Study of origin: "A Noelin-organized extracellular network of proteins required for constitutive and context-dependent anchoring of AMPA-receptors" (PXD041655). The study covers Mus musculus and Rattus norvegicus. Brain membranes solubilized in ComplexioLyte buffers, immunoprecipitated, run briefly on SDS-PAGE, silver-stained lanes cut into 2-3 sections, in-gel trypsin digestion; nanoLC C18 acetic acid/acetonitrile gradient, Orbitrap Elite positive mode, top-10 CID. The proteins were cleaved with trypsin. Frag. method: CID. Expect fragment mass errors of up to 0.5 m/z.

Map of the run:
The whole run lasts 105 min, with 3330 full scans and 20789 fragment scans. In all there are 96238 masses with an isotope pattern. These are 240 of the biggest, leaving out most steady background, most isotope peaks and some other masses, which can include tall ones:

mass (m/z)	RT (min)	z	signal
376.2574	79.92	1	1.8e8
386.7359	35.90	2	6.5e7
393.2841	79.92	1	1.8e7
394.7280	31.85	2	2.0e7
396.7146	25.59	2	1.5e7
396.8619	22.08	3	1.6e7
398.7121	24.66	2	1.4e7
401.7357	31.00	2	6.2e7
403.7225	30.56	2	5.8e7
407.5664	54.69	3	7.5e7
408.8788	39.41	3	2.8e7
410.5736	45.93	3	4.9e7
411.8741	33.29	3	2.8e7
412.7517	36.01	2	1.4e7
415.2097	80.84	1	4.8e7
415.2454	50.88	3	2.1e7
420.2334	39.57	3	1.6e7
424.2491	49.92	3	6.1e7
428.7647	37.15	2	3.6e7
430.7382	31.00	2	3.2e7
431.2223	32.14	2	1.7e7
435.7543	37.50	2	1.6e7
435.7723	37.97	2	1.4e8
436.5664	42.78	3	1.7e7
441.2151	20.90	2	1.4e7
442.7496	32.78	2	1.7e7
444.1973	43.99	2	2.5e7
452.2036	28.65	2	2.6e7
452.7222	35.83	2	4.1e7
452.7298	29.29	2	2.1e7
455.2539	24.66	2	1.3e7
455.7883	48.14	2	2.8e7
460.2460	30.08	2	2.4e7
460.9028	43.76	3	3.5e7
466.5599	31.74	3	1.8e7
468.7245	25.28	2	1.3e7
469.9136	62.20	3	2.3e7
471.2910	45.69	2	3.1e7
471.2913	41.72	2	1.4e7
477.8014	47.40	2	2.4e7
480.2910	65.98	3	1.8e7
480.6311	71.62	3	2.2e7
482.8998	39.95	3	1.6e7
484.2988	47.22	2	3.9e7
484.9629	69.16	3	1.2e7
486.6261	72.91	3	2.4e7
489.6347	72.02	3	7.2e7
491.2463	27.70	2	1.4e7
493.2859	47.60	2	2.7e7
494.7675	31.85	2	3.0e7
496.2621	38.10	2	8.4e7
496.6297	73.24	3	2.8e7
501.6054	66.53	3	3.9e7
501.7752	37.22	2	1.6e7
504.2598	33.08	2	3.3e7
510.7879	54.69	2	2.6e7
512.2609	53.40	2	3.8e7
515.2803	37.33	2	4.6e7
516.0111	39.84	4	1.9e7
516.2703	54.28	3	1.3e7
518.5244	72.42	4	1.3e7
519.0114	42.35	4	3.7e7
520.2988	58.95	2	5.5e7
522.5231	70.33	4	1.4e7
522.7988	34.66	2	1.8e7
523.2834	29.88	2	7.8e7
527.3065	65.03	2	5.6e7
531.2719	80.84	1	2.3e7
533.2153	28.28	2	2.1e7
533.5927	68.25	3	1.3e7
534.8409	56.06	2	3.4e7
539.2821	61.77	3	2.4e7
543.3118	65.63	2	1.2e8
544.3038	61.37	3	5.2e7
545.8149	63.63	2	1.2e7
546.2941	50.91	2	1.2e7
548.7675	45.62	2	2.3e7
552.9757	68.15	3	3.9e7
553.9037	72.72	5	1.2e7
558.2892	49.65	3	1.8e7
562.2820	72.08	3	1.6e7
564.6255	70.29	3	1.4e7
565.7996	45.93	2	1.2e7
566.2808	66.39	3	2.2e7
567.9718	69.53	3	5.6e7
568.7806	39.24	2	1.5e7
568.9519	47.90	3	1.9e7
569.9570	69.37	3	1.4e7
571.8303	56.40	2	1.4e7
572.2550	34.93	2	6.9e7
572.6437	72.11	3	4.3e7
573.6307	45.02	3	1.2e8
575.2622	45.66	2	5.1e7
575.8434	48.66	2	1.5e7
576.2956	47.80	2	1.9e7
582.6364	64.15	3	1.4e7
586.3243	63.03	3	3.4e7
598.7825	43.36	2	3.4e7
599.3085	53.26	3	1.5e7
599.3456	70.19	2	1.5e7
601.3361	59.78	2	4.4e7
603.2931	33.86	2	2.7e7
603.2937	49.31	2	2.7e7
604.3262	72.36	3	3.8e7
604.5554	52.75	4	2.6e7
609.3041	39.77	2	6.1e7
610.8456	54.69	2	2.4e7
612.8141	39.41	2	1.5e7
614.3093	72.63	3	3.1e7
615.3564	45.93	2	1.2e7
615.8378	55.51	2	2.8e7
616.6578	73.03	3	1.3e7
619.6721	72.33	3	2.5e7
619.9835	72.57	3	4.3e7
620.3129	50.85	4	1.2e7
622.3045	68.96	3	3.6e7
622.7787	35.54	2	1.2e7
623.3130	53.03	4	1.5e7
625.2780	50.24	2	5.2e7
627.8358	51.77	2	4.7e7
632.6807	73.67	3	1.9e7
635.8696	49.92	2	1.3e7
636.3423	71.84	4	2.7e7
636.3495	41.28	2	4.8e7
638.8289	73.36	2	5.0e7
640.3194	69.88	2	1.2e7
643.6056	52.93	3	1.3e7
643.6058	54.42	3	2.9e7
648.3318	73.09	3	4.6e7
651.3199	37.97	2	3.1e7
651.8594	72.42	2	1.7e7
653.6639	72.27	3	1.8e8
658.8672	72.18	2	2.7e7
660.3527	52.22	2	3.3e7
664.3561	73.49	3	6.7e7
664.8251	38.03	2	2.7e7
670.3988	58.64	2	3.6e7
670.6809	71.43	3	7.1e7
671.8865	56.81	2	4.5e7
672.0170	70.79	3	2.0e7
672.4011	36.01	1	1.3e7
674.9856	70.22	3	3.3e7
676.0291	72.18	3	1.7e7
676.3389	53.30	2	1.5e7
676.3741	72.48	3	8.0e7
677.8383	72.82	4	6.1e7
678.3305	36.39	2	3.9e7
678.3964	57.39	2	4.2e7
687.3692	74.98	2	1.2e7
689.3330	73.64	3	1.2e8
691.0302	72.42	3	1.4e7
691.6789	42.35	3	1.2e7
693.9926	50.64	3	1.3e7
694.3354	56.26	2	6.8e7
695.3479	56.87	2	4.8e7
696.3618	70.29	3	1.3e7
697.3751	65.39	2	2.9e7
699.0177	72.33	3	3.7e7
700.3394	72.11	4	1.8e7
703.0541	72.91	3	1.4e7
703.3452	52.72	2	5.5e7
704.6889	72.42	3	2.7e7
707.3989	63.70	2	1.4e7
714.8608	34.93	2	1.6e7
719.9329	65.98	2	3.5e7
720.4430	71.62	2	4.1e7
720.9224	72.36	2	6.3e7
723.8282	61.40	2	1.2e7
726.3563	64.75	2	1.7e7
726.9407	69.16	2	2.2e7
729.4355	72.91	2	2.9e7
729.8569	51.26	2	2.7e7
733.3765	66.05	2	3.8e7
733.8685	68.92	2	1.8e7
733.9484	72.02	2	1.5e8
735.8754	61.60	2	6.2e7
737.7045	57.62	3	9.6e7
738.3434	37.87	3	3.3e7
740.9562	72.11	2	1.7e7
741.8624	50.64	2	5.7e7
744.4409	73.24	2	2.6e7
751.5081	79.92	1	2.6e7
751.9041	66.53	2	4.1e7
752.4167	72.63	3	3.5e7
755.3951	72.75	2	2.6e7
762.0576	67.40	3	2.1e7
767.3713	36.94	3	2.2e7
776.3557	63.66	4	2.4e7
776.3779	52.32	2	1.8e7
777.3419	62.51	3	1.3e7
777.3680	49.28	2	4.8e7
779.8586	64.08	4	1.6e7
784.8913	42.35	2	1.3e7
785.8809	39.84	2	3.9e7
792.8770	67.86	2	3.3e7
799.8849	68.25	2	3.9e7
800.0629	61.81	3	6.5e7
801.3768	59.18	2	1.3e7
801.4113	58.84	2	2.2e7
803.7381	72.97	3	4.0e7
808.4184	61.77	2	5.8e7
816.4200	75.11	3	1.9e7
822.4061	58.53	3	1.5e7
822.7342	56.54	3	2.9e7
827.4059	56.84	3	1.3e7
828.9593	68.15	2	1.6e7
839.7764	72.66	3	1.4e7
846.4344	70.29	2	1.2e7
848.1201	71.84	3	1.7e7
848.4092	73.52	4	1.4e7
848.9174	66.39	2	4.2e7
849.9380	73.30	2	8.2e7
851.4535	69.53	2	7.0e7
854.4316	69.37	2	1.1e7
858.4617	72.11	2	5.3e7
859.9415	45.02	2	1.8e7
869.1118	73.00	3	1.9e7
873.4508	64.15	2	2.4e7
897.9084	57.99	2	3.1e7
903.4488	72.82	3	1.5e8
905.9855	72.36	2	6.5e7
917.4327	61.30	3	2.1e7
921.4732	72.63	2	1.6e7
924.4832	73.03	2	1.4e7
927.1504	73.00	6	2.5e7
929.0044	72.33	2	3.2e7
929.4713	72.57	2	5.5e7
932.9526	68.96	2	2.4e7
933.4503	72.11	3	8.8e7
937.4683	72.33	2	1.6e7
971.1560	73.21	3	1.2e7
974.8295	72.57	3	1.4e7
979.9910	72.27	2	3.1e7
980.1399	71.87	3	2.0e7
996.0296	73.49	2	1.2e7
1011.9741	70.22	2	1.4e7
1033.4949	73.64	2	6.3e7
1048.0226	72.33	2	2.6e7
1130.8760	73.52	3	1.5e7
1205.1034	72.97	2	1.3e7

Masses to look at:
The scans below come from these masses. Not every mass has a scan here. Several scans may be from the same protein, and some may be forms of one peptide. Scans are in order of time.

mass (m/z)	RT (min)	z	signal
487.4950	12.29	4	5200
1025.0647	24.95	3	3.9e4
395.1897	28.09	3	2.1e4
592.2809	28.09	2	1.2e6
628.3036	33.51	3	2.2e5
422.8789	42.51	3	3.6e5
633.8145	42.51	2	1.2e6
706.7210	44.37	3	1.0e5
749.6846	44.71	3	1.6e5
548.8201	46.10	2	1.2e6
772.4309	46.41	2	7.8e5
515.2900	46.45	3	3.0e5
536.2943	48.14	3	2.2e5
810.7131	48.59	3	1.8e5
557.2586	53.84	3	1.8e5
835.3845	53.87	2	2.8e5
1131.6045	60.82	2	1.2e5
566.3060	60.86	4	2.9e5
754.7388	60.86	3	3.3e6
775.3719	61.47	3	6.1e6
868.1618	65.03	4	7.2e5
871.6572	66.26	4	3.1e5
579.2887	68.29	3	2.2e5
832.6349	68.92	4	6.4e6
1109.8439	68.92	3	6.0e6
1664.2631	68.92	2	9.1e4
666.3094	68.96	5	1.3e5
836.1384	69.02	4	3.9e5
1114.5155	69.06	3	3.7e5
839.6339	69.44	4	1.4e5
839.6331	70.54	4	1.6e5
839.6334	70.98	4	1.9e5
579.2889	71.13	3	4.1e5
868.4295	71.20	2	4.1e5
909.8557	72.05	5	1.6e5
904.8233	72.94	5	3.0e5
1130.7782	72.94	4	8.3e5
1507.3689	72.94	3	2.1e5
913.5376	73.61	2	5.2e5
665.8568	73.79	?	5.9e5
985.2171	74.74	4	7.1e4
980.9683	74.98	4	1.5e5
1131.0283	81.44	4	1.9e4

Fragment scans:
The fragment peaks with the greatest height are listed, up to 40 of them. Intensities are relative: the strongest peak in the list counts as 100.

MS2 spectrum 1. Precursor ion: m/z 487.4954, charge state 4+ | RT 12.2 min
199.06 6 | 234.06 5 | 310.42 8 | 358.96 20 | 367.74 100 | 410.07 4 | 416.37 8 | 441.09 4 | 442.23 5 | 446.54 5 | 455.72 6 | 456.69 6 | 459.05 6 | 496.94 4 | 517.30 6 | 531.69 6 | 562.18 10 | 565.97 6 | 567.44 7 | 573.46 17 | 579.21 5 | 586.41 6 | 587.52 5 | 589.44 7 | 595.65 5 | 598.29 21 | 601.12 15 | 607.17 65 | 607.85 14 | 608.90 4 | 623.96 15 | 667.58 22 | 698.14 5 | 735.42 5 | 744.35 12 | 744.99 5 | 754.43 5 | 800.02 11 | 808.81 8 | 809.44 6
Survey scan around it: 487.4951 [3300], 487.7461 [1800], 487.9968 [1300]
Fragment annotation:
234.06	y2
367.74	y6++
442.23	b4-H2O
517.30	b5
573.46	y16+++
598.29	b12-H2O++
601.12	b17+++ or y17-H2O+++
607.17	b12++ or y17+++
623.96	y11++
667.58	y12++
744.35	y14++ or a8
754.43	b8-H2O
800.02	y15-H2O++
808.81	y15++
Ranked matches:
1. KTTEGPSATKPDDKEQSK, probability 0.99
From: Microtubule-associated protein 6 (Map6, Q7TSJ2)

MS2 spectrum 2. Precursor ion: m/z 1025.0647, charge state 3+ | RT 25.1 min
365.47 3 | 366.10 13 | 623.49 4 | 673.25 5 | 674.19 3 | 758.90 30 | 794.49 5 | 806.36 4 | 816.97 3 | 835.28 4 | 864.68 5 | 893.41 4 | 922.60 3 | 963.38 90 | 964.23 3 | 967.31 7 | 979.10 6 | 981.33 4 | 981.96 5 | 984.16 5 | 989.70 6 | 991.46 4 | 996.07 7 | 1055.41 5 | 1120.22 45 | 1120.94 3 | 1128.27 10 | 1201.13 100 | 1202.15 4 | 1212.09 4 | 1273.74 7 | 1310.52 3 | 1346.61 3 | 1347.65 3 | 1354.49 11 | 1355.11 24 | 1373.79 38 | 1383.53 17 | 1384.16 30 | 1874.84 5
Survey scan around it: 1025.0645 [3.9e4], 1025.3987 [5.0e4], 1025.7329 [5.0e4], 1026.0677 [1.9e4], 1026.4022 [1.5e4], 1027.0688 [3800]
Fragment annotation:
673.25	y5-NH3
806.36	y13++
963.38	y8
964.23	y8 isotope
991.46	b8
1310.52	y11
1347.65	b12
Ranked matches:
1. EEEDEETEDAGLDDWEAM(+15.99)ASDEEREK, probability 0.60
From: Eukaryotic translation initiation factor 5B (Eif5b, A0A8I5ZM99, Rattus norvegicus), if the peptide is right

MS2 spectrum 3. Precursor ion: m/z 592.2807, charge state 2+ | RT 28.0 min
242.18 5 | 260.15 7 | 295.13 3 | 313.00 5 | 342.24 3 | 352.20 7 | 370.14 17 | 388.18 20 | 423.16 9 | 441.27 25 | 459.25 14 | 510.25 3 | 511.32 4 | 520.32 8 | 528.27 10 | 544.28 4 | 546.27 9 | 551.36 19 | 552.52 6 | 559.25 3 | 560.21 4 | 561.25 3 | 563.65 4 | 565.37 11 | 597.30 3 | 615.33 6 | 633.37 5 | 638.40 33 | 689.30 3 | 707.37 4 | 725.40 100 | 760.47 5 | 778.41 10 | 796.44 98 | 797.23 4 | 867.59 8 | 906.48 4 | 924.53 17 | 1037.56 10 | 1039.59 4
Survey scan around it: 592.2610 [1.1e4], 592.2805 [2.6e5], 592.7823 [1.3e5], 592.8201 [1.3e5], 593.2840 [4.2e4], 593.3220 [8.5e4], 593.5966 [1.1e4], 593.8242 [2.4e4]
Fragment annotation:
370.14	b5-H2O
388.18	b5
441.27	b6-H2O
459.25	b6
511.32	y10-H2O++
520.32	y10++
528.27	b7-H2O
546.27	b7
551.36	y4
552.52	y4 isotope
615.33	b8-H2O
633.37	b8
638.40	y5
707.37	y6-H2O
725.40	y6
778.41	b9-H2O or y7-H2O
796.44	y7
867.59	y8
924.53	y9
1037.56	b11
1039.59	y10
Ranked matches:
1. GSDGAASSYQLK, probability 0.99
From: Dynactin subunit 1 (Dctn1, O08788)

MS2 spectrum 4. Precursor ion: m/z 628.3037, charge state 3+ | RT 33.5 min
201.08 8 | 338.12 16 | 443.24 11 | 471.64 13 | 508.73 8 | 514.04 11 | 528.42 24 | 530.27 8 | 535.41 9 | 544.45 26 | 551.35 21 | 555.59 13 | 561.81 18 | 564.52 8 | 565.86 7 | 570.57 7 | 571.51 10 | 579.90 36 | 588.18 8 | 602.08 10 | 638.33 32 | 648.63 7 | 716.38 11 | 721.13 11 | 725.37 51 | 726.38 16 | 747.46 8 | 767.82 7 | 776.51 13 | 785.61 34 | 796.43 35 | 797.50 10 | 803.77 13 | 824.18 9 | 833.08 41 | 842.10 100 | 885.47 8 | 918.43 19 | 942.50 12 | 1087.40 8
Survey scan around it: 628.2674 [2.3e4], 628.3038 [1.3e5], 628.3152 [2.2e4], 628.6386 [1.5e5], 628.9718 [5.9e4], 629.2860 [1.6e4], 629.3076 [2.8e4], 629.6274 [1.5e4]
Compared with scan 3, the neutral mass is about 699.34 Da heavier. Shared peaks include scan 3's y4, y5, y6 and y7. Shifted by that mass: that scan's b5 to 1087.40 (b11 here).
Fragment annotation:
201.08	b2
443.24	b4
508.73	b10++
535.41	b11-H2O++
544.45	b11++
551.35	y4
561.81	y16+++
579.90	b12++
638.33	y5
721.13	y14++
725.37	y6
726.38	y6 isotope
776.51	y15-H2O++
785.61	y15++
796.43	y7
797.50	y7 isotope
833.08	y16-H2O++
842.10	y16++
1087.40	b11
Ranked matches:
1. AEIEEKGSDGAASSYQLK, probability 0.90
From: Dynactin subunit 1 (Dctn1, O08788)

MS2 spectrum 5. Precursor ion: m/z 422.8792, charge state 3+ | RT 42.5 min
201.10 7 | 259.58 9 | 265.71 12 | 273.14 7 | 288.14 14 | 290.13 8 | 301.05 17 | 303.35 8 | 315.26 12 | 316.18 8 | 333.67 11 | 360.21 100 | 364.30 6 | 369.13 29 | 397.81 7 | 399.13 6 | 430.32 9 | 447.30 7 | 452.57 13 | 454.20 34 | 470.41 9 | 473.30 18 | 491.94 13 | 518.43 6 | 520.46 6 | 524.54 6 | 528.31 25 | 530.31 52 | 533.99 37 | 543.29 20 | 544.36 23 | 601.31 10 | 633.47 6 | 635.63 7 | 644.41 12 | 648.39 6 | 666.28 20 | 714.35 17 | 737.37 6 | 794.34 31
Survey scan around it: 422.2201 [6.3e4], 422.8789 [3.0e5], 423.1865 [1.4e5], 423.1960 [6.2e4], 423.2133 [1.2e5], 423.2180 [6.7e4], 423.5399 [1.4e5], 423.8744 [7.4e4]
Fragment annotation:
201.10	b2
265.71	y5++
301.05	y6++
333.67	b6++
360.21	y3
369.13	b7++
397.81	b8++
454.20	b9++
473.30	y4
530.31	y5
533.99	y10++
601.31	y6
666.28	b6
737.37	b7
794.34	b8
Ranked matches:
1. VTFSC(+57.02)AAGLGQR, probability 0.99
From: Dynactin subunit 1 (Dctn1, O08788)

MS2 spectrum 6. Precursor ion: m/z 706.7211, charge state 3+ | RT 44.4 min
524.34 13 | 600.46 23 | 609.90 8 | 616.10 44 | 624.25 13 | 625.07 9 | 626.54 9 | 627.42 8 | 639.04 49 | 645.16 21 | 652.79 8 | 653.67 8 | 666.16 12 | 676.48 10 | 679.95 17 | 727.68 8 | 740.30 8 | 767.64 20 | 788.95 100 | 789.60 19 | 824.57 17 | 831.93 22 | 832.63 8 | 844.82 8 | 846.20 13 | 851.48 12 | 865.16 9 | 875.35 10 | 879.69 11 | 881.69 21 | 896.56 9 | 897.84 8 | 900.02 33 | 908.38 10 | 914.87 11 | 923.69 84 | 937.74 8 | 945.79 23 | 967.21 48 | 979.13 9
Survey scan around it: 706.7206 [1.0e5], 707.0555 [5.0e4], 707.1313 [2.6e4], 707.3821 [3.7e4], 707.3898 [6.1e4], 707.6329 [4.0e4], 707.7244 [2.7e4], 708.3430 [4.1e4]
Fragment annotation:
524.34	b6-H2O
616.10	y19+++
626.54	y6
652.79	b14-H2O++
740.30	y15++
788.95	y16++
824.57	y17++
875.35	y18++
879.69	b19-H2O++
923.69	y19++
967.21	y20++
Ranked matches:
1. GQSPTAPGPTKDQGAVLLGPVK, probability 0.90
From: Microtubule-associated protein 6 (Map6, Q7TSJ2)

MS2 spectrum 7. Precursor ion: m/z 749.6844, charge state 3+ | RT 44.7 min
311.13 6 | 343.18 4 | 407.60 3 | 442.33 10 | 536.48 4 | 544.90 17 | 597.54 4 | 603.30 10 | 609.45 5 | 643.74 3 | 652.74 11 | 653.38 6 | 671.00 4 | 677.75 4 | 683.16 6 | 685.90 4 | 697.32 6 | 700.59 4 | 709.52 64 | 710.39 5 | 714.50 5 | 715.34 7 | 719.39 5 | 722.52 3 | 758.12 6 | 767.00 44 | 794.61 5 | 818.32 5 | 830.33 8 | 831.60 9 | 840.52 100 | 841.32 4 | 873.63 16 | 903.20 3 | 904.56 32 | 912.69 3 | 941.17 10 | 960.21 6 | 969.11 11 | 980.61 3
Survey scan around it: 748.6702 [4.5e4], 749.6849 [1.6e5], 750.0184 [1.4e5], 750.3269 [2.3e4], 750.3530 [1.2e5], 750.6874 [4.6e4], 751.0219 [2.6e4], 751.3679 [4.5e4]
Fragment annotation:
311.13	b3
442.33	y4
544.90	y9++
603.30	y15+++
609.45	y10++
652.74	y11++
697.32	b6-H2O
709.52	y12++
715.34	b6
767.00	y13++
830.33	b7
831.60	y14-H2O++
840.52	y14++
904.56	y15++
969.11	y16++
980.61	b17++
Ranked matches:
1. (-17.03)-QAQEKFDLSENC(+57.02)SERPGLR, probability 0.99
From: Dynactin subunit 1 (Dctn1, O08788)

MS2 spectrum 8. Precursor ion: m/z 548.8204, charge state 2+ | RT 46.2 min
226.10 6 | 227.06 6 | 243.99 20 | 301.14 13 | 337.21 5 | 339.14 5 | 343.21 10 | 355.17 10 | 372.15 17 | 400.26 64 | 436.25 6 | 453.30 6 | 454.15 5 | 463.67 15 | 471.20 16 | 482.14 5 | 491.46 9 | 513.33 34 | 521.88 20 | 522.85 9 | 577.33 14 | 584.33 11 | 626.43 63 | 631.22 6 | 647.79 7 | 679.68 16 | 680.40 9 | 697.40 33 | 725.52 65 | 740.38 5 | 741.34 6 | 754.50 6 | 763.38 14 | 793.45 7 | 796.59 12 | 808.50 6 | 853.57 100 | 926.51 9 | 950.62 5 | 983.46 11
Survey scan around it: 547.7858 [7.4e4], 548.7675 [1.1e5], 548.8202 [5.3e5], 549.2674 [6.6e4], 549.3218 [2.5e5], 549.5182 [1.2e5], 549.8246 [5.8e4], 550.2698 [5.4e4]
Fragment annotation:
226.10	b2-H2O
227.06	b2-NH3
243.99	b2
301.14	b3
343.21	y3
355.17	b4-NH3
372.15	b4
400.26	y4
453.30	b5-H2O
471.20	b5
491.46	y10++
513.33	y5
584.33	b6
626.43	y6
680.40	b7-NH3
697.40	b7
725.52	y7
754.50	b8
796.59	y8
853.57	y9
950.62	b10
Ranked matches:
1. DQGAVLLGPVK, probability 0.99
From: Microtubule-associated protein 6 (Map6, Q7TSJ2)

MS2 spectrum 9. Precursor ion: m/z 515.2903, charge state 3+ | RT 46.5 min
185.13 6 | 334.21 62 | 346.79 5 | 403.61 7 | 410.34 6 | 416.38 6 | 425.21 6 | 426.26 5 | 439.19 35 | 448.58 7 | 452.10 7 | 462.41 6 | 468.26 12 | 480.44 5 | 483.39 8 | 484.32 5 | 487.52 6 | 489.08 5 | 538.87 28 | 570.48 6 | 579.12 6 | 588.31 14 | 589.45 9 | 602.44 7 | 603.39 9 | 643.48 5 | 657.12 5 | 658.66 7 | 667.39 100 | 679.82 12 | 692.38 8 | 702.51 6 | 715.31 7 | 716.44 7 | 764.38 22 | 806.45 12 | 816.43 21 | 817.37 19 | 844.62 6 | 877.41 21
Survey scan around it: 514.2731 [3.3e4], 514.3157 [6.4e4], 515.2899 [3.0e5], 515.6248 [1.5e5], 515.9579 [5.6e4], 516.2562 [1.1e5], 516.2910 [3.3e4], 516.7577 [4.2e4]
Fragment annotation:
334.21	y7++
416.38	y4
439.19	b11++
468.26	b6
538.87	y12++
570.48	y6
667.39	y7
679.82	y15++
715.31	y16++
764.38	b10
877.41	b11
Ranked matches:
1. GGAPGQAPGALPGPGLVK, probability 0.99
From: Dynactin subunit 1 (Dctn1, O08788)

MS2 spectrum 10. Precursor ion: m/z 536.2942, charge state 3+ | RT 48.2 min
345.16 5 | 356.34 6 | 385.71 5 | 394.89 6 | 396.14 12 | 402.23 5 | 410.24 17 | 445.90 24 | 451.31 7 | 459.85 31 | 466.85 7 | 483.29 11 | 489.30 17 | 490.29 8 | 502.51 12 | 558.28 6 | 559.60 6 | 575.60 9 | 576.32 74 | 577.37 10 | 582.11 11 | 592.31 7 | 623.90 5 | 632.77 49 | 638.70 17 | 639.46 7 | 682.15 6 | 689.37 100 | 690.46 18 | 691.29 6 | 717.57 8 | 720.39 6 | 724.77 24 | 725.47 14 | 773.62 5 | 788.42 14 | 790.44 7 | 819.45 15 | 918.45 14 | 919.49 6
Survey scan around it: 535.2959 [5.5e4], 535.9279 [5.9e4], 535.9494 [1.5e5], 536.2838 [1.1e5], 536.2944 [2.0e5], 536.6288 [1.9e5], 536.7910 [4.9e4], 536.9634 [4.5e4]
Fragment annotation:
345.16	y6++
385.71	y7-H2O++
394.89	y7++
402.23	y3
410.24	b7++
459.85	b8++
489.30	y4
558.28	y5-H2O
576.32	y5
577.37	y5 isotope
592.31	b5
689.37	y6
720.39	b6
788.42	y7
819.45	b7
918.45	b8
919.49	b8 isotope
Ranked matches:
1. VKGFC(+57.02)QVVISSNLR, probability 0.99
From: Solute carrier family 12 member 5 (Slc12a5, Q91V14)

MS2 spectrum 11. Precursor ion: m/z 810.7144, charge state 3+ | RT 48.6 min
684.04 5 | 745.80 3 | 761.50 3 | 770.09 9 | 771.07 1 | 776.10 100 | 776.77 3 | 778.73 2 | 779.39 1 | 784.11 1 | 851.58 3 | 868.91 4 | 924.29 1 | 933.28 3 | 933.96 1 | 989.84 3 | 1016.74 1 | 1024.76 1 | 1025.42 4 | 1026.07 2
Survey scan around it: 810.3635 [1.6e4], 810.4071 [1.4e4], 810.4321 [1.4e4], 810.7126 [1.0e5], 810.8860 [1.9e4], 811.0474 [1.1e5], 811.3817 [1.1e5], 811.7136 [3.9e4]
Fragment annotation: none
Ranked matches: unknown

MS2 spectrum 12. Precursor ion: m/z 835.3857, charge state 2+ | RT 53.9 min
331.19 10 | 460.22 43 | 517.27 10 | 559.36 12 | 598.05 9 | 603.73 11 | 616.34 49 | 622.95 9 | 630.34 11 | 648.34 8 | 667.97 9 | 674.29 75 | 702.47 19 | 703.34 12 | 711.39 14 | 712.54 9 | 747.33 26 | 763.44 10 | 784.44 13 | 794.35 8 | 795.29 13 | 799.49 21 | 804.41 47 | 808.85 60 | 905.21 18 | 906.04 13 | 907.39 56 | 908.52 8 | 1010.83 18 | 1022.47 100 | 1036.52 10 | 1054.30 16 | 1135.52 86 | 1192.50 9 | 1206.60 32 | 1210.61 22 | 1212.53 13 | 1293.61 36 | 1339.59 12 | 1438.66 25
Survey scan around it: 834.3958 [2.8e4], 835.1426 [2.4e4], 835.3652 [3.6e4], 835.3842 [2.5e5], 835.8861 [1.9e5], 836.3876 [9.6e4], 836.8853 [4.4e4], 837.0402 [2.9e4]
Fragment annotation:
331.19	y3
460.22	y4
517.27	b5-H2O
559.36	y5
603.73	y11++
616.34	y6
630.34	b6-H2O
648.34	b6
702.47	y13-H2O++
711.39	y13++
747.33	y7
763.44	b7
907.39	y8
908.52	y8 isotope
1022.47	y9
1036.52	b9-H2O
1054.30	b9
1135.52	y10
1192.50	b11-H2O
1206.60	y11
1210.61	b11
1293.61	y12
1339.59	b12
1438.66	b13
Ranked matches:
1. FTQSALDC(+57.02)MGVEVGR, probability 0.99
From: Dynactin subunit 1 (Dctn1, O08788)

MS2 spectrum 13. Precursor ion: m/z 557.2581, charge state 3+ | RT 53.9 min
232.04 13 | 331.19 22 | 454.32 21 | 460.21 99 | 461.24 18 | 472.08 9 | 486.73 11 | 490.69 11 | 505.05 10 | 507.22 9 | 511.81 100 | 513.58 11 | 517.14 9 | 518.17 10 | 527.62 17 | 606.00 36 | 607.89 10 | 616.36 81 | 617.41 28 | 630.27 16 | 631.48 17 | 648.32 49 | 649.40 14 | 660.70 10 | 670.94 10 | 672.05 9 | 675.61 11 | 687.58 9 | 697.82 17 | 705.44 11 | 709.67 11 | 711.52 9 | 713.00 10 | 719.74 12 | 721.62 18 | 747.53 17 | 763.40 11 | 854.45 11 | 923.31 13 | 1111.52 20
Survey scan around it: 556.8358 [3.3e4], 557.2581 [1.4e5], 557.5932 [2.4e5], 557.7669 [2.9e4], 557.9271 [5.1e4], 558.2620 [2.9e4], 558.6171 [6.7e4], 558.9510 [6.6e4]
Same neutral mass as scan 12, at another charge and at about the same time. The peaks in common include that scan's b6, b7, y3, y4, y6 and y13++.
Fragment annotation:
232.04	y2
331.19	y3
454.32	y8++
460.21	y4
461.24	y4 isotope
507.22	a5
511.81	y9++
517.14	b5-H2O
518.17	b5-NH3
527.62	b9++
606.00	b11++
616.36	y6
617.41	y6 isotope
630.27	b6-H2O
648.32	b6
649.40	b6 isotope
711.52	y13++
719.74	b13++
763.40	b7
923.31	b8
1111.52	b10
Ranked matches:
1. FTQSALDC(+57.02)MGVEVGR, probability 0.99
From: Dynactin subunit 1 (Dctn1, O08788)

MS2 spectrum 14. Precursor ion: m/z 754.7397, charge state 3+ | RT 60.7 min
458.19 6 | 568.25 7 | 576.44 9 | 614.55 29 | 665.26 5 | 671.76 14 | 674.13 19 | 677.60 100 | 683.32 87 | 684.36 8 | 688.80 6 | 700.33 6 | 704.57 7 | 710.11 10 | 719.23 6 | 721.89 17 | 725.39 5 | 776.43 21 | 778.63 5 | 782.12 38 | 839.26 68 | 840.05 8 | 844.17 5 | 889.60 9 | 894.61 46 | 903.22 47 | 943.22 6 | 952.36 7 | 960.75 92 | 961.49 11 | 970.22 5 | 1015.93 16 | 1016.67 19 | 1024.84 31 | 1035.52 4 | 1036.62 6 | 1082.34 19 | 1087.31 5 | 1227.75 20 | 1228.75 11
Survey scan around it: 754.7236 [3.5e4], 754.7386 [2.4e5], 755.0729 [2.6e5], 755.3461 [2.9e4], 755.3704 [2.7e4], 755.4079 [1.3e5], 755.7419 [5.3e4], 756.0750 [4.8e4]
Fragment annotation:
458.19	b4
568.25	b5-H2O
576.44	y5
614.55	y11++
674.13	y12-H2O++
683.32	y12++ or b6-NH3
700.33	b6
721.89	y19+++
776.43	y7
778.63	b14-H2O++
782.12	y14++
839.26	y15++
844.17	b15++
889.60	y8
894.61	b16++
903.22	y16++
960.75	y17++
1015.93	y18-H2O++ or y18-NH3++
1024.84	y18++
1035.52	b9
1082.34	y19++
1227.75	y11
1228.75	y11 isotope
Ranked matches:
1. VDQDQNVVHPQLLSLTSQLK, probability 0.99
From: Solute carrier family 12 member 5 (Slc12a5, Q91V14)

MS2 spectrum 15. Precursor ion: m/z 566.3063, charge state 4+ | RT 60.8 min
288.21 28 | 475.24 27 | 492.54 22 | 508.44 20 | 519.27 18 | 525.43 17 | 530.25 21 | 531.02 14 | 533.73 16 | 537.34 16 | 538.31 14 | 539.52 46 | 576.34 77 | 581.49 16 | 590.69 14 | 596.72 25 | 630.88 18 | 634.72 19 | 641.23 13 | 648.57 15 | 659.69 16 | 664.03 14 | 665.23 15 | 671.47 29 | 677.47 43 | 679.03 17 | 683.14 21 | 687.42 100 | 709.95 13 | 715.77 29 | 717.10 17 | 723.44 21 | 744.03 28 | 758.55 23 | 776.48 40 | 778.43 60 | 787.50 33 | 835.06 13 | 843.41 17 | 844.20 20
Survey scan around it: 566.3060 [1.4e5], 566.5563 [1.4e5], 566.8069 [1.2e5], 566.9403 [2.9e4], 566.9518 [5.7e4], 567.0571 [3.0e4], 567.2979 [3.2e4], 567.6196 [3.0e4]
Same neutral mass as scan 14, at another charge and at about the same time. The peaks in common include scan 14's b15++, y5 and y7.
Fragment annotation:
475.24	y4
576.34	y5
630.88	b11++
671.47	y6-H2O
683.14	y12++
687.42	b12++
744.03	b13++
776.48	y7
778.43	b14-H2O++
787.50	b14++
835.06	b15-H2O++
844.20	b15++
Ranked matches:
1. VDQDQNVVHPQLLSLTSQLK, probability 0.90
From: Solute carrier family 12 member 5 (Slc12a5, Q91V14)

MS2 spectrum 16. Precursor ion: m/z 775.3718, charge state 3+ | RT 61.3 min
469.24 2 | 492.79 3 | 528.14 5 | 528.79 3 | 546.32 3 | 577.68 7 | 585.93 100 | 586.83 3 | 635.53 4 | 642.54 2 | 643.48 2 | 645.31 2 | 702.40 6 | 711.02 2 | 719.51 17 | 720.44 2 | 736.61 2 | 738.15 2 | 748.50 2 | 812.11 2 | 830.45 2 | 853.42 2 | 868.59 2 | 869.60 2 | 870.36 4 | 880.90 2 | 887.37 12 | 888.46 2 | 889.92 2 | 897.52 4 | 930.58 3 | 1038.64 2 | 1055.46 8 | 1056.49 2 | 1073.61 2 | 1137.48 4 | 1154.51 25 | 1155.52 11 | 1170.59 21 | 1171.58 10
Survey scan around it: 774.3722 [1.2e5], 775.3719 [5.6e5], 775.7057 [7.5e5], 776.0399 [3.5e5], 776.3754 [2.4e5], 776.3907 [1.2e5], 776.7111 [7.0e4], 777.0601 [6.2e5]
Fragment annotation:
585.93	y14++
635.53	y15++
645.31	b8
868.59	b24++
1154.51	b15
1155.52	b15 isotope
1170.59	y14
1171.58	y14 isotope
Ranked matches:
1. MAAAATAGPGAGAGVPGAGGGGGAR(+0.98)EGAR, probability 0.40
From: Solute carrier family 35 member E1 (Slc35e1, Q8CD26), if the peptide is right

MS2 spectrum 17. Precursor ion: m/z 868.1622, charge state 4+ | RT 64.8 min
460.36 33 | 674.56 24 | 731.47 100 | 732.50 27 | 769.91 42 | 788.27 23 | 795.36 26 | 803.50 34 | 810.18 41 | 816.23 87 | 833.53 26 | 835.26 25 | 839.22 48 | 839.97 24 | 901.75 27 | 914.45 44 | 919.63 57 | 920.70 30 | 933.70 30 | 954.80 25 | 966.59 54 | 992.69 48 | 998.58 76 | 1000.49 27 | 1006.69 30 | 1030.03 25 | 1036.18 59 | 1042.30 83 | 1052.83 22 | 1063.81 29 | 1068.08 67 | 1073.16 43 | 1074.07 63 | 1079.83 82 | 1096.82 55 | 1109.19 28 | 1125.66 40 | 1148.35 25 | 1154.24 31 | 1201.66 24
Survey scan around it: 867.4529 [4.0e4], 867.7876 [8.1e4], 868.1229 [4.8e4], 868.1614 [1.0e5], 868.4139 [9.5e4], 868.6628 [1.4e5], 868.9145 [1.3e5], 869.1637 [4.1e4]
Fragment annotation:
460.36	y4
674.56	y6
731.47	y7
732.50	y7 isotope
919.63	y9
920.70	y9 isotope
966.59	b28+++
1006.69	y10
1063.81	y11
1068.08	b18++
1079.83	b31+++
1096.82	b19++
Ranked matches:
1. KESESC(+71.04)DC(+57.02)LQGFQLTHSLGGGTGSGMGTLLISK, probability 0.30
From: Tubulin beta-2A chain (Tubb2a, Q7TMM9) (or a close relative), if the peptide is right

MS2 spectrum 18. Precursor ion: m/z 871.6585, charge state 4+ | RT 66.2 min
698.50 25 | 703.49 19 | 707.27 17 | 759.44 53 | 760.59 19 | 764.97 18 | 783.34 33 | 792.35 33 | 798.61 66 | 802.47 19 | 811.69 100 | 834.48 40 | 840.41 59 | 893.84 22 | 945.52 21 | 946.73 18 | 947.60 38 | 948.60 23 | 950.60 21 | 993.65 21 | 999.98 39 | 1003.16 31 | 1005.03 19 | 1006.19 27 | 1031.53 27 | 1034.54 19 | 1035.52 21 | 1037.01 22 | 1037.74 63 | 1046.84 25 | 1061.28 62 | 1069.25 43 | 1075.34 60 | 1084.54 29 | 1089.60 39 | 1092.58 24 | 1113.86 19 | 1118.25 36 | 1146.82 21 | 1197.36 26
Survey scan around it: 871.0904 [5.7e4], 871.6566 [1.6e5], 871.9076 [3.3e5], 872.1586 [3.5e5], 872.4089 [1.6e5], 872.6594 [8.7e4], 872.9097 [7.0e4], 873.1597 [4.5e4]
Fragment annotation:
759.44	y7
760.59	y7 isotope
764.97	b21+++
798.61	b22+++
947.60	y9
948.60	y9 isotope
1034.54	y10
1061.28	b18++
1089.60	b19++
1118.25	b20++
1146.82	b21++
1197.36	b22++
Ranked matches:
1. KESESC(+57.02)DC(+57.02)LQGFQLTHSLGGGTGSGMGTLLIS(+27.99)K, probability 0.20
2. KESESC(+57.02)DC(+57.02)LQGFQLTHSLGGGTGSGMGT(+27.99)LLISK, probability 0.15
From: Tubulin beta-2A chain (Tubb2a, Q7TMM9) (or a close relative), if the peptide is right

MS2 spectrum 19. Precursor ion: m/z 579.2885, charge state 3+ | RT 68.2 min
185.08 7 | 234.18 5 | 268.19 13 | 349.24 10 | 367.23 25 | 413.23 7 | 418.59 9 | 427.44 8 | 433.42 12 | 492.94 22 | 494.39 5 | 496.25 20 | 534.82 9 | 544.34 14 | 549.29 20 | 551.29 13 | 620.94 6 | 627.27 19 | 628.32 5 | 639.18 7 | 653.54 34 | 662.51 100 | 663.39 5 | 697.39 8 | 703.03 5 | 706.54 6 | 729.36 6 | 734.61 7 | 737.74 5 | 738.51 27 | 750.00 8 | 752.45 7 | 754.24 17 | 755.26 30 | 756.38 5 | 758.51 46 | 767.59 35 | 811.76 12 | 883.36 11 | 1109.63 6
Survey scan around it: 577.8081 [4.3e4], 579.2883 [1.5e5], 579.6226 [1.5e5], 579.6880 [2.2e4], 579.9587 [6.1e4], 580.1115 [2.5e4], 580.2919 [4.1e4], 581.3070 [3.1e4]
Fragment annotation:
185.08	b2
234.18	y2
349.24	y3
413.23	b4
427.44	b8++
433.42	y7-H2O++
492.94	y8++
496.25	y4
549.29	y9++
620.94	b11++
627.27	y5
628.32	y5 isotope
639.18	b6
653.54	y11-H2O++
662.51	y11++
703.03	y12-H2O++
752.45	b7
755.26	y6
756.38	y6 isotope
767.59	y13-H2O++
883.36	y7
1109.63	b10
Ranked matches:
1. ALT(+27.99)VPELTQQMFDSK, probability 0.55
2. (+27.99)-ALTVPELTQQMFDSK, probability 0.30
From: Tubulin beta-2A chain (Tubb2a, Q7TMM9) (or a close relative)

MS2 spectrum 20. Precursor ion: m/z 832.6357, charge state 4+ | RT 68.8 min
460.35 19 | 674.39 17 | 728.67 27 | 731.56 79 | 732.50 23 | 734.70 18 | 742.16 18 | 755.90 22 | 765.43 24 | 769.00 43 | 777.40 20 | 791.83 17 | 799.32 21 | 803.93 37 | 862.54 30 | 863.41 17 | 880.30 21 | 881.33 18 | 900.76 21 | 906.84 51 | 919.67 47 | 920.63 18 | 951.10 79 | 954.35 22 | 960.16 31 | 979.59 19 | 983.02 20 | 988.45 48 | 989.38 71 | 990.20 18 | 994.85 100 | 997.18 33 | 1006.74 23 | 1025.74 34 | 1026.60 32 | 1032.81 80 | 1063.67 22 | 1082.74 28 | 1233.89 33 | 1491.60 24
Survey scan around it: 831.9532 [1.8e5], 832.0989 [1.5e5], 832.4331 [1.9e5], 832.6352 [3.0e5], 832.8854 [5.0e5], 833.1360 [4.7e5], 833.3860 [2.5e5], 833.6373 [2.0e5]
Fragment annotation:
460.35	y4
674.39	y6
731.56	y7
732.50	y7 isotope
862.54	y8
863.41	y8 isotope
919.67	y9
920.63	y9 isotope
994.85	y29+++
997.18	b17++
1006.74	y10
1025.74	b18++
1063.67	y11
1082.74	b20++
1233.89	b24++
1491.60	b29++ or y29++
Ranked matches:
1. ESESC(+57.02)DC(+57.02)LQGFQLTHSLGGGTGSGMGTLLISK, probability 0.90
From: Tubulin beta-2A chain (Tubb2a, Q7TMM9) (or a close relative)

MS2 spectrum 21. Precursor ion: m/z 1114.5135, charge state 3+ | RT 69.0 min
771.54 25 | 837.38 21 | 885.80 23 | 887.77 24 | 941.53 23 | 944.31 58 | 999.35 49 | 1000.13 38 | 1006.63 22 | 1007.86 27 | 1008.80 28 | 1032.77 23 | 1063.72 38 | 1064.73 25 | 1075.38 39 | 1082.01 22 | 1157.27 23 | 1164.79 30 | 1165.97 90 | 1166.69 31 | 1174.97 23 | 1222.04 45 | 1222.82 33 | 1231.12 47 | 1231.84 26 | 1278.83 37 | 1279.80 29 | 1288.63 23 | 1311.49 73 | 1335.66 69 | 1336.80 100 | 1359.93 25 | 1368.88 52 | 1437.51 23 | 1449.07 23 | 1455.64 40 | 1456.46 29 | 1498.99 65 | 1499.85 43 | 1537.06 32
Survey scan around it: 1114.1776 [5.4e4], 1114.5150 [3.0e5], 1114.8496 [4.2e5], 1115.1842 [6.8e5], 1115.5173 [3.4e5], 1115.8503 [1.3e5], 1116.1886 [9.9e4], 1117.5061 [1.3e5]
Fragment annotation: none
Ranked matches: no peptide assigned

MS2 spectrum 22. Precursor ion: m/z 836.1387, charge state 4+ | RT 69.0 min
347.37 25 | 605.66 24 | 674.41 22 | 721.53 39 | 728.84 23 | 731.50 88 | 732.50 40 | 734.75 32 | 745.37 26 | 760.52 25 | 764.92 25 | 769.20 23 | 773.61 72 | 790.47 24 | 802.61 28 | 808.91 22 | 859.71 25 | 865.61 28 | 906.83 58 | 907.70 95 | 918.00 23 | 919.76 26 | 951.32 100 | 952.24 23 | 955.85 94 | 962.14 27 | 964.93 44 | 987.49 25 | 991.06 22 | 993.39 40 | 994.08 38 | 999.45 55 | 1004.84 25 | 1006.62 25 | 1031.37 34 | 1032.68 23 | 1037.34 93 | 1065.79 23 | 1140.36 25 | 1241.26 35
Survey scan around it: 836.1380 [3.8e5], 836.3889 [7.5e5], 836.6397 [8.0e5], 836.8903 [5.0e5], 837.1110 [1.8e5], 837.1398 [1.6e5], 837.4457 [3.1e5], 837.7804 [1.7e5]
Fragment annotation: none
Ranked matches: no peptide assigned

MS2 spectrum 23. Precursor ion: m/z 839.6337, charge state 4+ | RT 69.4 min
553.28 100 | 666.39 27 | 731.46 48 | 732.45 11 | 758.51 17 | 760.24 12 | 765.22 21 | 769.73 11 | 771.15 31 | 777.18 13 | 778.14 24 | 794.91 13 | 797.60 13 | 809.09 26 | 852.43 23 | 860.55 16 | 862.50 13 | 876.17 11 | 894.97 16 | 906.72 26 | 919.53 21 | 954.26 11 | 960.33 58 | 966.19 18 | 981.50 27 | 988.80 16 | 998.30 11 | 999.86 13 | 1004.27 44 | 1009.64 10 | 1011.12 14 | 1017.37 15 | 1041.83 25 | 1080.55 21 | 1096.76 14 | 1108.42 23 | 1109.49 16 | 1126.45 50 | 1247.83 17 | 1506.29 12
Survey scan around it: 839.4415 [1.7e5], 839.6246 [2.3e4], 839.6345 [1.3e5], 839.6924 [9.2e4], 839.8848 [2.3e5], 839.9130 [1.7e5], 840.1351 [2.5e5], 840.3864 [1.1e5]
Fragment annotation:
731.46	y7
732.45	y7 isotope
862.50	y8
919.53	y9
954.26	b16++
981.50	b8
1004.27	y29+++
1011.12	b17++
1096.76	b20++
1247.83	b24++
Ranked matches:
1. ESESC(+57.02)DC(+57.02)LQGFQLTHS(+27.99)LGGGTGSGMGTLLISK, probability 0.15
2. ESESC(+57.02)DC(+57.02)LQGFQLT(+27.99)HSLGGGTGSGMGTLLISK, probability 0.10
From: Tubulin beta-2A chain (Tubb2a, Q7TMM9) (or a close relative), if the peptide is right

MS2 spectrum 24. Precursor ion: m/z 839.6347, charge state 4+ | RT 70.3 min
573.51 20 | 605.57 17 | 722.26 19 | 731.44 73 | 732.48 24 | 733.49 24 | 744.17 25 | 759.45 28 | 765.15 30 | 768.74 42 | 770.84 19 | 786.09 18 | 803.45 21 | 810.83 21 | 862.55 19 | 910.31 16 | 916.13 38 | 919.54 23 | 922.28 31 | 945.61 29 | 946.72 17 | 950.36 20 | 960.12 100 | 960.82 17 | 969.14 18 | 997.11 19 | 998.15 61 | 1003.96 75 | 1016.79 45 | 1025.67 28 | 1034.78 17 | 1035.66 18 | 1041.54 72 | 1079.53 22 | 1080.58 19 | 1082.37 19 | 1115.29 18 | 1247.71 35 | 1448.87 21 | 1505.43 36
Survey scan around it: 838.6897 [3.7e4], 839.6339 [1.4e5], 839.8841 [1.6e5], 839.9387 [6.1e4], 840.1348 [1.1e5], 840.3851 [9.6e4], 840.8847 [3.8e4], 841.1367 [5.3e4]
Fragment annotation:
573.51	y5
731.44	y7
732.48	y7 isotope
862.55	y8
919.54	y9
922.28	y27+++
997.11	b17++
1025.67	b18++
1034.78	y10
1082.37	b20++
1115.29	y23-H2O++
1247.71	b24++
1448.87	b28++
1505.43	b29++
Ranked matches:
1. ESESC(+57.02)DC(+57.02)LQGFQLTHSLGGGTGS(+27.99)GMGTLLISK, probability 0.25
2. ESESC(+57.02)DC(+57.02)LQGFQLTHSLGGGT(+27.99)GSGMGTLLISK, probability 0.05
From: Tubulin beta-2A chain (Tubb2a, Q7TMM9) (or a close relative), if the peptide is right

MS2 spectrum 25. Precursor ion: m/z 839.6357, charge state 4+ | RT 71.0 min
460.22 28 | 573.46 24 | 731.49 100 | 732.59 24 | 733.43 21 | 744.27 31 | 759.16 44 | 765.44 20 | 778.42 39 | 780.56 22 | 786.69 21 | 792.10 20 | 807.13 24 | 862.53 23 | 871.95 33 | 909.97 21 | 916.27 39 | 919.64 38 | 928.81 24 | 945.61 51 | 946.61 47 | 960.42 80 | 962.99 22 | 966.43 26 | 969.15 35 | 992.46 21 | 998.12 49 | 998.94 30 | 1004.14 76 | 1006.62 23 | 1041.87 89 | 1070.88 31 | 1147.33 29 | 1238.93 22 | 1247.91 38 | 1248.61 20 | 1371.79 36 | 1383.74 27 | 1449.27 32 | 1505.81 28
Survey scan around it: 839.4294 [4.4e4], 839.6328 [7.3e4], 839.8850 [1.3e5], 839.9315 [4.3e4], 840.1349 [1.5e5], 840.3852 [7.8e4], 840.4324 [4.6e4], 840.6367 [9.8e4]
Fragment annotation: none
Ranked matches: unknown

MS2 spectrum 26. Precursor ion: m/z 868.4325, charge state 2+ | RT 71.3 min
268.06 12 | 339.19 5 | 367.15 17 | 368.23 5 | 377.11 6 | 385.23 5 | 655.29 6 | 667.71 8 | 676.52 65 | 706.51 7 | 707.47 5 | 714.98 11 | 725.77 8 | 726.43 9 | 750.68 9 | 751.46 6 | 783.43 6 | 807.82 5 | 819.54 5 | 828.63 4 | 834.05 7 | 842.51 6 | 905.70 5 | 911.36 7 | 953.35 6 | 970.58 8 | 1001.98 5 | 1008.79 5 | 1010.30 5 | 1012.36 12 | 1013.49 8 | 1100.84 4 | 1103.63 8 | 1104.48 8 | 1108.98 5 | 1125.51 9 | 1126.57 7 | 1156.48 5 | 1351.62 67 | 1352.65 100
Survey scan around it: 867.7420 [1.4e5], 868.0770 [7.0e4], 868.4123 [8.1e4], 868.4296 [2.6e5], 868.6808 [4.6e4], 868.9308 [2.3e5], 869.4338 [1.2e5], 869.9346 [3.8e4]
Fragment annotation:
268.06	b3-H2O
367.15	b4-H2O
377.11	y3
385.23	b4
655.29	y5
676.52	y11++
706.51	b7-H2O
725.77	y12++
783.43	y6
911.36	y7
1012.36	y8
1013.49	y8 isotope
1125.51	y9
1126.57	y9 isotope
1351.62	y11
Ranked matches:
1. ALTVPELTQQMFDS(+27.99)K, probability 0.85
From: Tubulin beta-2A chain (Tubb2a, Q7TMM9) (or a close relative)

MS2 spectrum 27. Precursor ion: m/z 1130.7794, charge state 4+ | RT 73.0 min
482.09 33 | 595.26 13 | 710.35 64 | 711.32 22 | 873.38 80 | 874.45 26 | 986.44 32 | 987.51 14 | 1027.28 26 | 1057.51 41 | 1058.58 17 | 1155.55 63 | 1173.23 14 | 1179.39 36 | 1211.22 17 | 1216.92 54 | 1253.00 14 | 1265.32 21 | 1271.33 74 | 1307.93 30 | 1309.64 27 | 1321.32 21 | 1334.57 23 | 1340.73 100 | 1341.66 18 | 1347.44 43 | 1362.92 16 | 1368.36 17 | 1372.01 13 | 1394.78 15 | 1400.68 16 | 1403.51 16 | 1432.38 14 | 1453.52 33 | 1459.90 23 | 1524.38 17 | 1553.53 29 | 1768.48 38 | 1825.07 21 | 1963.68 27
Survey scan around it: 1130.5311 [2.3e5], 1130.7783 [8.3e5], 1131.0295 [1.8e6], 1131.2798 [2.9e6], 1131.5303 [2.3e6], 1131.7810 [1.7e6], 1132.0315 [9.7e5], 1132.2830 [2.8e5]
Fragment annotation:
482.09	y3
595.26	y4
710.35	y5
711.32	y5 isotope
873.38	y6
874.45	y6 isotope
986.44	y7
987.51	y7 isotope
1027.28	b19++
1057.51	y8
1058.58	y8 isotope
1321.32	b24++
1334.57	y34-H2O+++ or y34-NH3+++
1340.73	y22++
1362.92	b25-H2O++
1372.01	b25++
1453.52	b26++
1553.53	b28++
1963.68	b35++
Ranked matches:
1. VSDTVVEPYNATLSVHQLVENTDETYSIDNEALYDIC(+57.02)FR, probability 0.90
From: Tubulin beta-2A chain (Tubb2a, Q7TMM9)

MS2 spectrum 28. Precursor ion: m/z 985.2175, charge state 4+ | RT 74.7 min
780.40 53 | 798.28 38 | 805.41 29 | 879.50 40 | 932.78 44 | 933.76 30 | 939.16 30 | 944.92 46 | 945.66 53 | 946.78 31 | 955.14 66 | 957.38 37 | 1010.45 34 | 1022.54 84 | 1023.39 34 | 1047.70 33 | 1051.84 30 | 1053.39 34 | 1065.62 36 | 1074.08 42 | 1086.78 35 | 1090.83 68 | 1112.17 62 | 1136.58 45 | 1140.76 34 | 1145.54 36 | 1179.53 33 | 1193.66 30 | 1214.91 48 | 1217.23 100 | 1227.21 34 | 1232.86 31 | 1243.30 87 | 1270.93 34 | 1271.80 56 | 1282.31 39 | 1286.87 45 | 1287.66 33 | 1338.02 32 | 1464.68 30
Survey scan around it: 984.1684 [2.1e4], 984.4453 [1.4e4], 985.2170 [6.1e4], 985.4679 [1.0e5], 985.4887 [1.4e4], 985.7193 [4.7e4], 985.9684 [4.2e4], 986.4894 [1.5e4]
Fragment annotation:
780.40	y6
879.50	y7
1010.45	y8
1179.53	b21++
1214.91	b22++
1232.86	y33+++
1464.68	b27++
Ranked matches:
1. LQEELSQAESTIDELKEQVDAALGAEEMVEM(+15.99)LTDR at M+1, probability 0.55
From: Dynactin subunit 1 (Dctn1, O08788), if the peptide is right

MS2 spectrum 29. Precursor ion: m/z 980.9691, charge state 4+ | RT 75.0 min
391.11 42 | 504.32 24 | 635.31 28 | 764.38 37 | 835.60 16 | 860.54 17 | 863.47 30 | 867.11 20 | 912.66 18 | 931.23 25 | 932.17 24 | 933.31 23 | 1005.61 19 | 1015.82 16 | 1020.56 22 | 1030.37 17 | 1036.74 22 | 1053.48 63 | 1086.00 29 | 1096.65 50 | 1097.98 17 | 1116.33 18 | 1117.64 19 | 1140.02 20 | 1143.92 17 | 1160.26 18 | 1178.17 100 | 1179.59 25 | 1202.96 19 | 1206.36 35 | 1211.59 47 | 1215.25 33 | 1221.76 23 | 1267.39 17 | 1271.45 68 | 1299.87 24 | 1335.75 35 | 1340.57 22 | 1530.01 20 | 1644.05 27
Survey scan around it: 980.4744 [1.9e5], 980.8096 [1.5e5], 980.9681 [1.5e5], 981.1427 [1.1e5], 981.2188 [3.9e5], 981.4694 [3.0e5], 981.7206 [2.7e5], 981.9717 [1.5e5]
Fragment annotation:
391.11	y3
504.32	y4
635.31	y5
764.38	y6
863.47	y7
1036.74	b18++
1086.00	b19++
1143.92	b20++
1271.45	b23++
1299.87	b24++
1530.01	b28++
1644.05	b30++
Ranked matches:
1. LQEELSQAESTIDELKEQVDAALGAEEMVEMLTDR, probability 0.90
From: Dynactin subunit 1 (Dctn1, O08788)

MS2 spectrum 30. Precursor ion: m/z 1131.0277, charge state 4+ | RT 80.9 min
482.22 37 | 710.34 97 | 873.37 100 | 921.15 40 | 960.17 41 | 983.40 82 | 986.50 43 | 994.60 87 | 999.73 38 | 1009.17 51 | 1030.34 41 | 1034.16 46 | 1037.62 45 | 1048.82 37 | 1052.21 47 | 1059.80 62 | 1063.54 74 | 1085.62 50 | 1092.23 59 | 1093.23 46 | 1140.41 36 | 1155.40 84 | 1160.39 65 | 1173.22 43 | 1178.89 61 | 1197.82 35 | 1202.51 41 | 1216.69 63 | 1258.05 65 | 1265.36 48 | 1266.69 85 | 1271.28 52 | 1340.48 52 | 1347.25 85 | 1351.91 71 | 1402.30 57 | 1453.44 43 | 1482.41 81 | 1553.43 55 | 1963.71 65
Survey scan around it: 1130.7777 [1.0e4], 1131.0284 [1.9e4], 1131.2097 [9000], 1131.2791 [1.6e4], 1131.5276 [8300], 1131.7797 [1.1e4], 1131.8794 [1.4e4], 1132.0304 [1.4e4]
Fragment annotation:
482.22	y3
710.34	y5
873.37	y6
921.15	b17++
986.50	y7
1340.48	y22++ or y34+++
1453.44	b26++
1553.43	b28++
1963.71	b35++
Ranked matches:
1. VSDTVVEPYNATLSVHQLVENTDETYSIDNEALYDIC(+57.02)FR at M+1, probability 0.20
2. VSDTVVEPYN(+0.98)ATLSVHQLVENTDETYSIDNEALYDIC(+57.02)FR, probability 0.10
3. VSDTVVEPYNATLSVHQLVENTDETYSIDN(+0.98)EALYDIC(+57.02)FR, probability 0.10
4. VSDTVVEPYNATLSVHQLVEN(+0.98)TDETYSIDNEALYDIC(+57.02)FR, probability 0.05
From: Tubulin beta-2A chain (Tubb2a, Q7TMM9), if the peptide is right

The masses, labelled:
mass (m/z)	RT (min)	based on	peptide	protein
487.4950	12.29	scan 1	KTTEGPSATKPDDKEQSK	Map6
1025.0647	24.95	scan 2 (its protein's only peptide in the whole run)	EEEDEETEDAGLDDWEAM(+15.99)ASDEEREK (uncertain)	Eif5b, if the peptide is right (rests on one peptide)
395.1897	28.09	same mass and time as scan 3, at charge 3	GSDGAASSYQLK	Dctn1
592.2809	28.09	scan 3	GSDGAASSYQLK	Dctn1
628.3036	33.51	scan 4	AEIEEKGSDGAASSYQLK	Dctn1
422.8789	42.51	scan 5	VTFSC(+57.02)AAGLGQR	Dctn1
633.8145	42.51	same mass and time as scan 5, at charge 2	VTFSC(+57.02)AAGLGQR	Dctn1
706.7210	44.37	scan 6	GQSPTAPGPTKDQGAVLLGPVK	Map6
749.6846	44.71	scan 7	(-17.03)-QAQEKFDLSENC(+57.02)SERPGLR	Dctn1
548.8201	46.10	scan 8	DQGAVLLGPVK	Map6
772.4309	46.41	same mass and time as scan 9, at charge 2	GGAPGQAPGALPGPGLVK	Dctn1
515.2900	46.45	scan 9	GGAPGQAPGALPGPGLVK	Dctn1
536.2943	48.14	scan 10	VKGFC(+57.02)QVVISSNLR	Slc12a5
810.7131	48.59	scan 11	unlabelled	-
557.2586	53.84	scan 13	FTQSALDC(+57.02)MGVEVGR	Dctn1
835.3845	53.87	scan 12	FTQSALDC(+57.02)MGVEVGR	Dctn1
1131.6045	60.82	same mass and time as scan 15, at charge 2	VDQDQNVVHPQLLSLTSQLK	Slc12a5
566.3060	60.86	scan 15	VDQDQNVVHPQLLSLTSQLK	Slc12a5
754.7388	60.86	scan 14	VDQDQNVVHPQLLSLTSQLK	Slc12a5
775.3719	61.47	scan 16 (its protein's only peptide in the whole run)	MAAAATAGPGAGAGVPGAGGGGGAR(+0.98)EGAR (only a guess)	Slc35e1, if the peptide is right (rests on one peptide)
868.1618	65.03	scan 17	KESESC(+71.04)DC(+57.02)LQGFQLTHSLGGGTGSGMGTLLISK (only a guess)	Tubb2a (or a close relative), if the peptide is right
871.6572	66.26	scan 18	KESESC(+57.02)DC(+57.02)LQGFQLTHSLGGGTGSGMGTLLIS(+27.99)K (only a guess)	Tubb2a (or a close relative), if the peptide is right
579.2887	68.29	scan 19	ALT(+27.99)VPELTQQMFDSK (site uncertain)	Tubb2a (or a close relative)
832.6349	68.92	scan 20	ESESC(+57.02)DC(+57.02)LQGFQLTHSLGGGTGSGMGTLLISK	Tubb2a (or a close relative)
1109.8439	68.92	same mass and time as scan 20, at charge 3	ESESC(+57.02)DC(+57.02)LQGFQLTHSLGGGTGSGMGTLLISK	Tubb2a (or a close relative)
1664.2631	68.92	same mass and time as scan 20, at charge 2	ESESC(+57.02)DC(+57.02)LQGFQLTHSLGGGTGSGMGTLLISK	Tubb2a (or a close relative)
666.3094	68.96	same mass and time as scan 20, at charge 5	ESESC(+57.02)DC(+57.02)LQGFQLTHSLGGGTGSGMGTLLISK	Tubb2a (or a close relative)
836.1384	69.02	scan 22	unlabelled	-
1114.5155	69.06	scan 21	unlabelled	-
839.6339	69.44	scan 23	ESESC(+57.02)DC(+57.02)LQGFQLTHS(+27.99)LGGGTGSGMGTLLISK (only a guess)	Tubb2a (or a close relative), if the peptide is right
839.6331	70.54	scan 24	ESESC(+57.02)DC(+57.02)LQGFQLTHSLGGGTGS(+27.99)GMGTLLISK (only a guess)	Tubb2a (or a close relative), if the peptide is right
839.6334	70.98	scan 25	unlabelled	-
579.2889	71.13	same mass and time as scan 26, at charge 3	ALTVPELTQQMFDS(+27.99)K	Tubb2a (or a close relative)
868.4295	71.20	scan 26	ALTVPELTQQMFDS(+27.99)K	Tubb2a (or a close relative)
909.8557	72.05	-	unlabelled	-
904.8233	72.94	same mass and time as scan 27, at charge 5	VSDTVVEPYNATLSVHQLVENTDETYSIDNEALYDIC(+57.02)FR	Tubb2a
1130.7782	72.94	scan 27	VSDTVVEPYNATLSVHQLVENTDETYSIDNEALYDIC(+57.02)FR	Tubb2a
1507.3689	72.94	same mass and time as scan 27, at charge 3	VSDTVVEPYNATLSVHQLVENTDETYSIDNEALYDIC(+57.02)FR	Tubb2a
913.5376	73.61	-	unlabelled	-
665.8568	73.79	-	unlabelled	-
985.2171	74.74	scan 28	LQEELSQAESTIDELKEQVDAALGAEEMVEM(+15.99)LTDR at M+1 (uncertain)	Dctn1, if the peptide is right
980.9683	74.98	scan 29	LQEELSQAESTIDELKEQVDAALGAEEMVEMLTDR	Dctn1
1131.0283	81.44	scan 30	VSDTVVEPYNATLSVHQLVENTDETYSIDNEALYDIC(+57.02)FR at M+1 (only a guess)	Tubb2a, if the peptide is right

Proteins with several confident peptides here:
- Scans 1, 6 and 8: 3 peptides of Microtubule-associated protein 6 (Map6, Q7TSJ2). These scans cover residues 540-557 and 630-651 of its 906 residues.
- Scans 3, 4, 5, 7, 9, 12, 13 and 29: 7 peptides of Dynactin subunit 1 (Dctn1, O08788). These scans cover residues 344-361, 412-446, 625-643, 752-766, 1071-1088 and 1251-1262 of its 1281 residues. Scan 28 may belong here too.
- Scans 10, 14 and 15: 2 peptides of Solute carrier family 12 member 5 (Slc12a5, Q91V14). These scans cover residues 703-722 and 761-774 of its 1138 residues.
- Scans 19, 20, 26 and 27: 3 peptides of Tubulin beta-2A chain (Tubb2a, Q7TMM9). These scans cover residues 123-154, 175-213 and 283-297 of its 445 residues. 2 of the peptides could also come from a close relative. Scans 17, 18, 23, 24 and 30 may belong here too.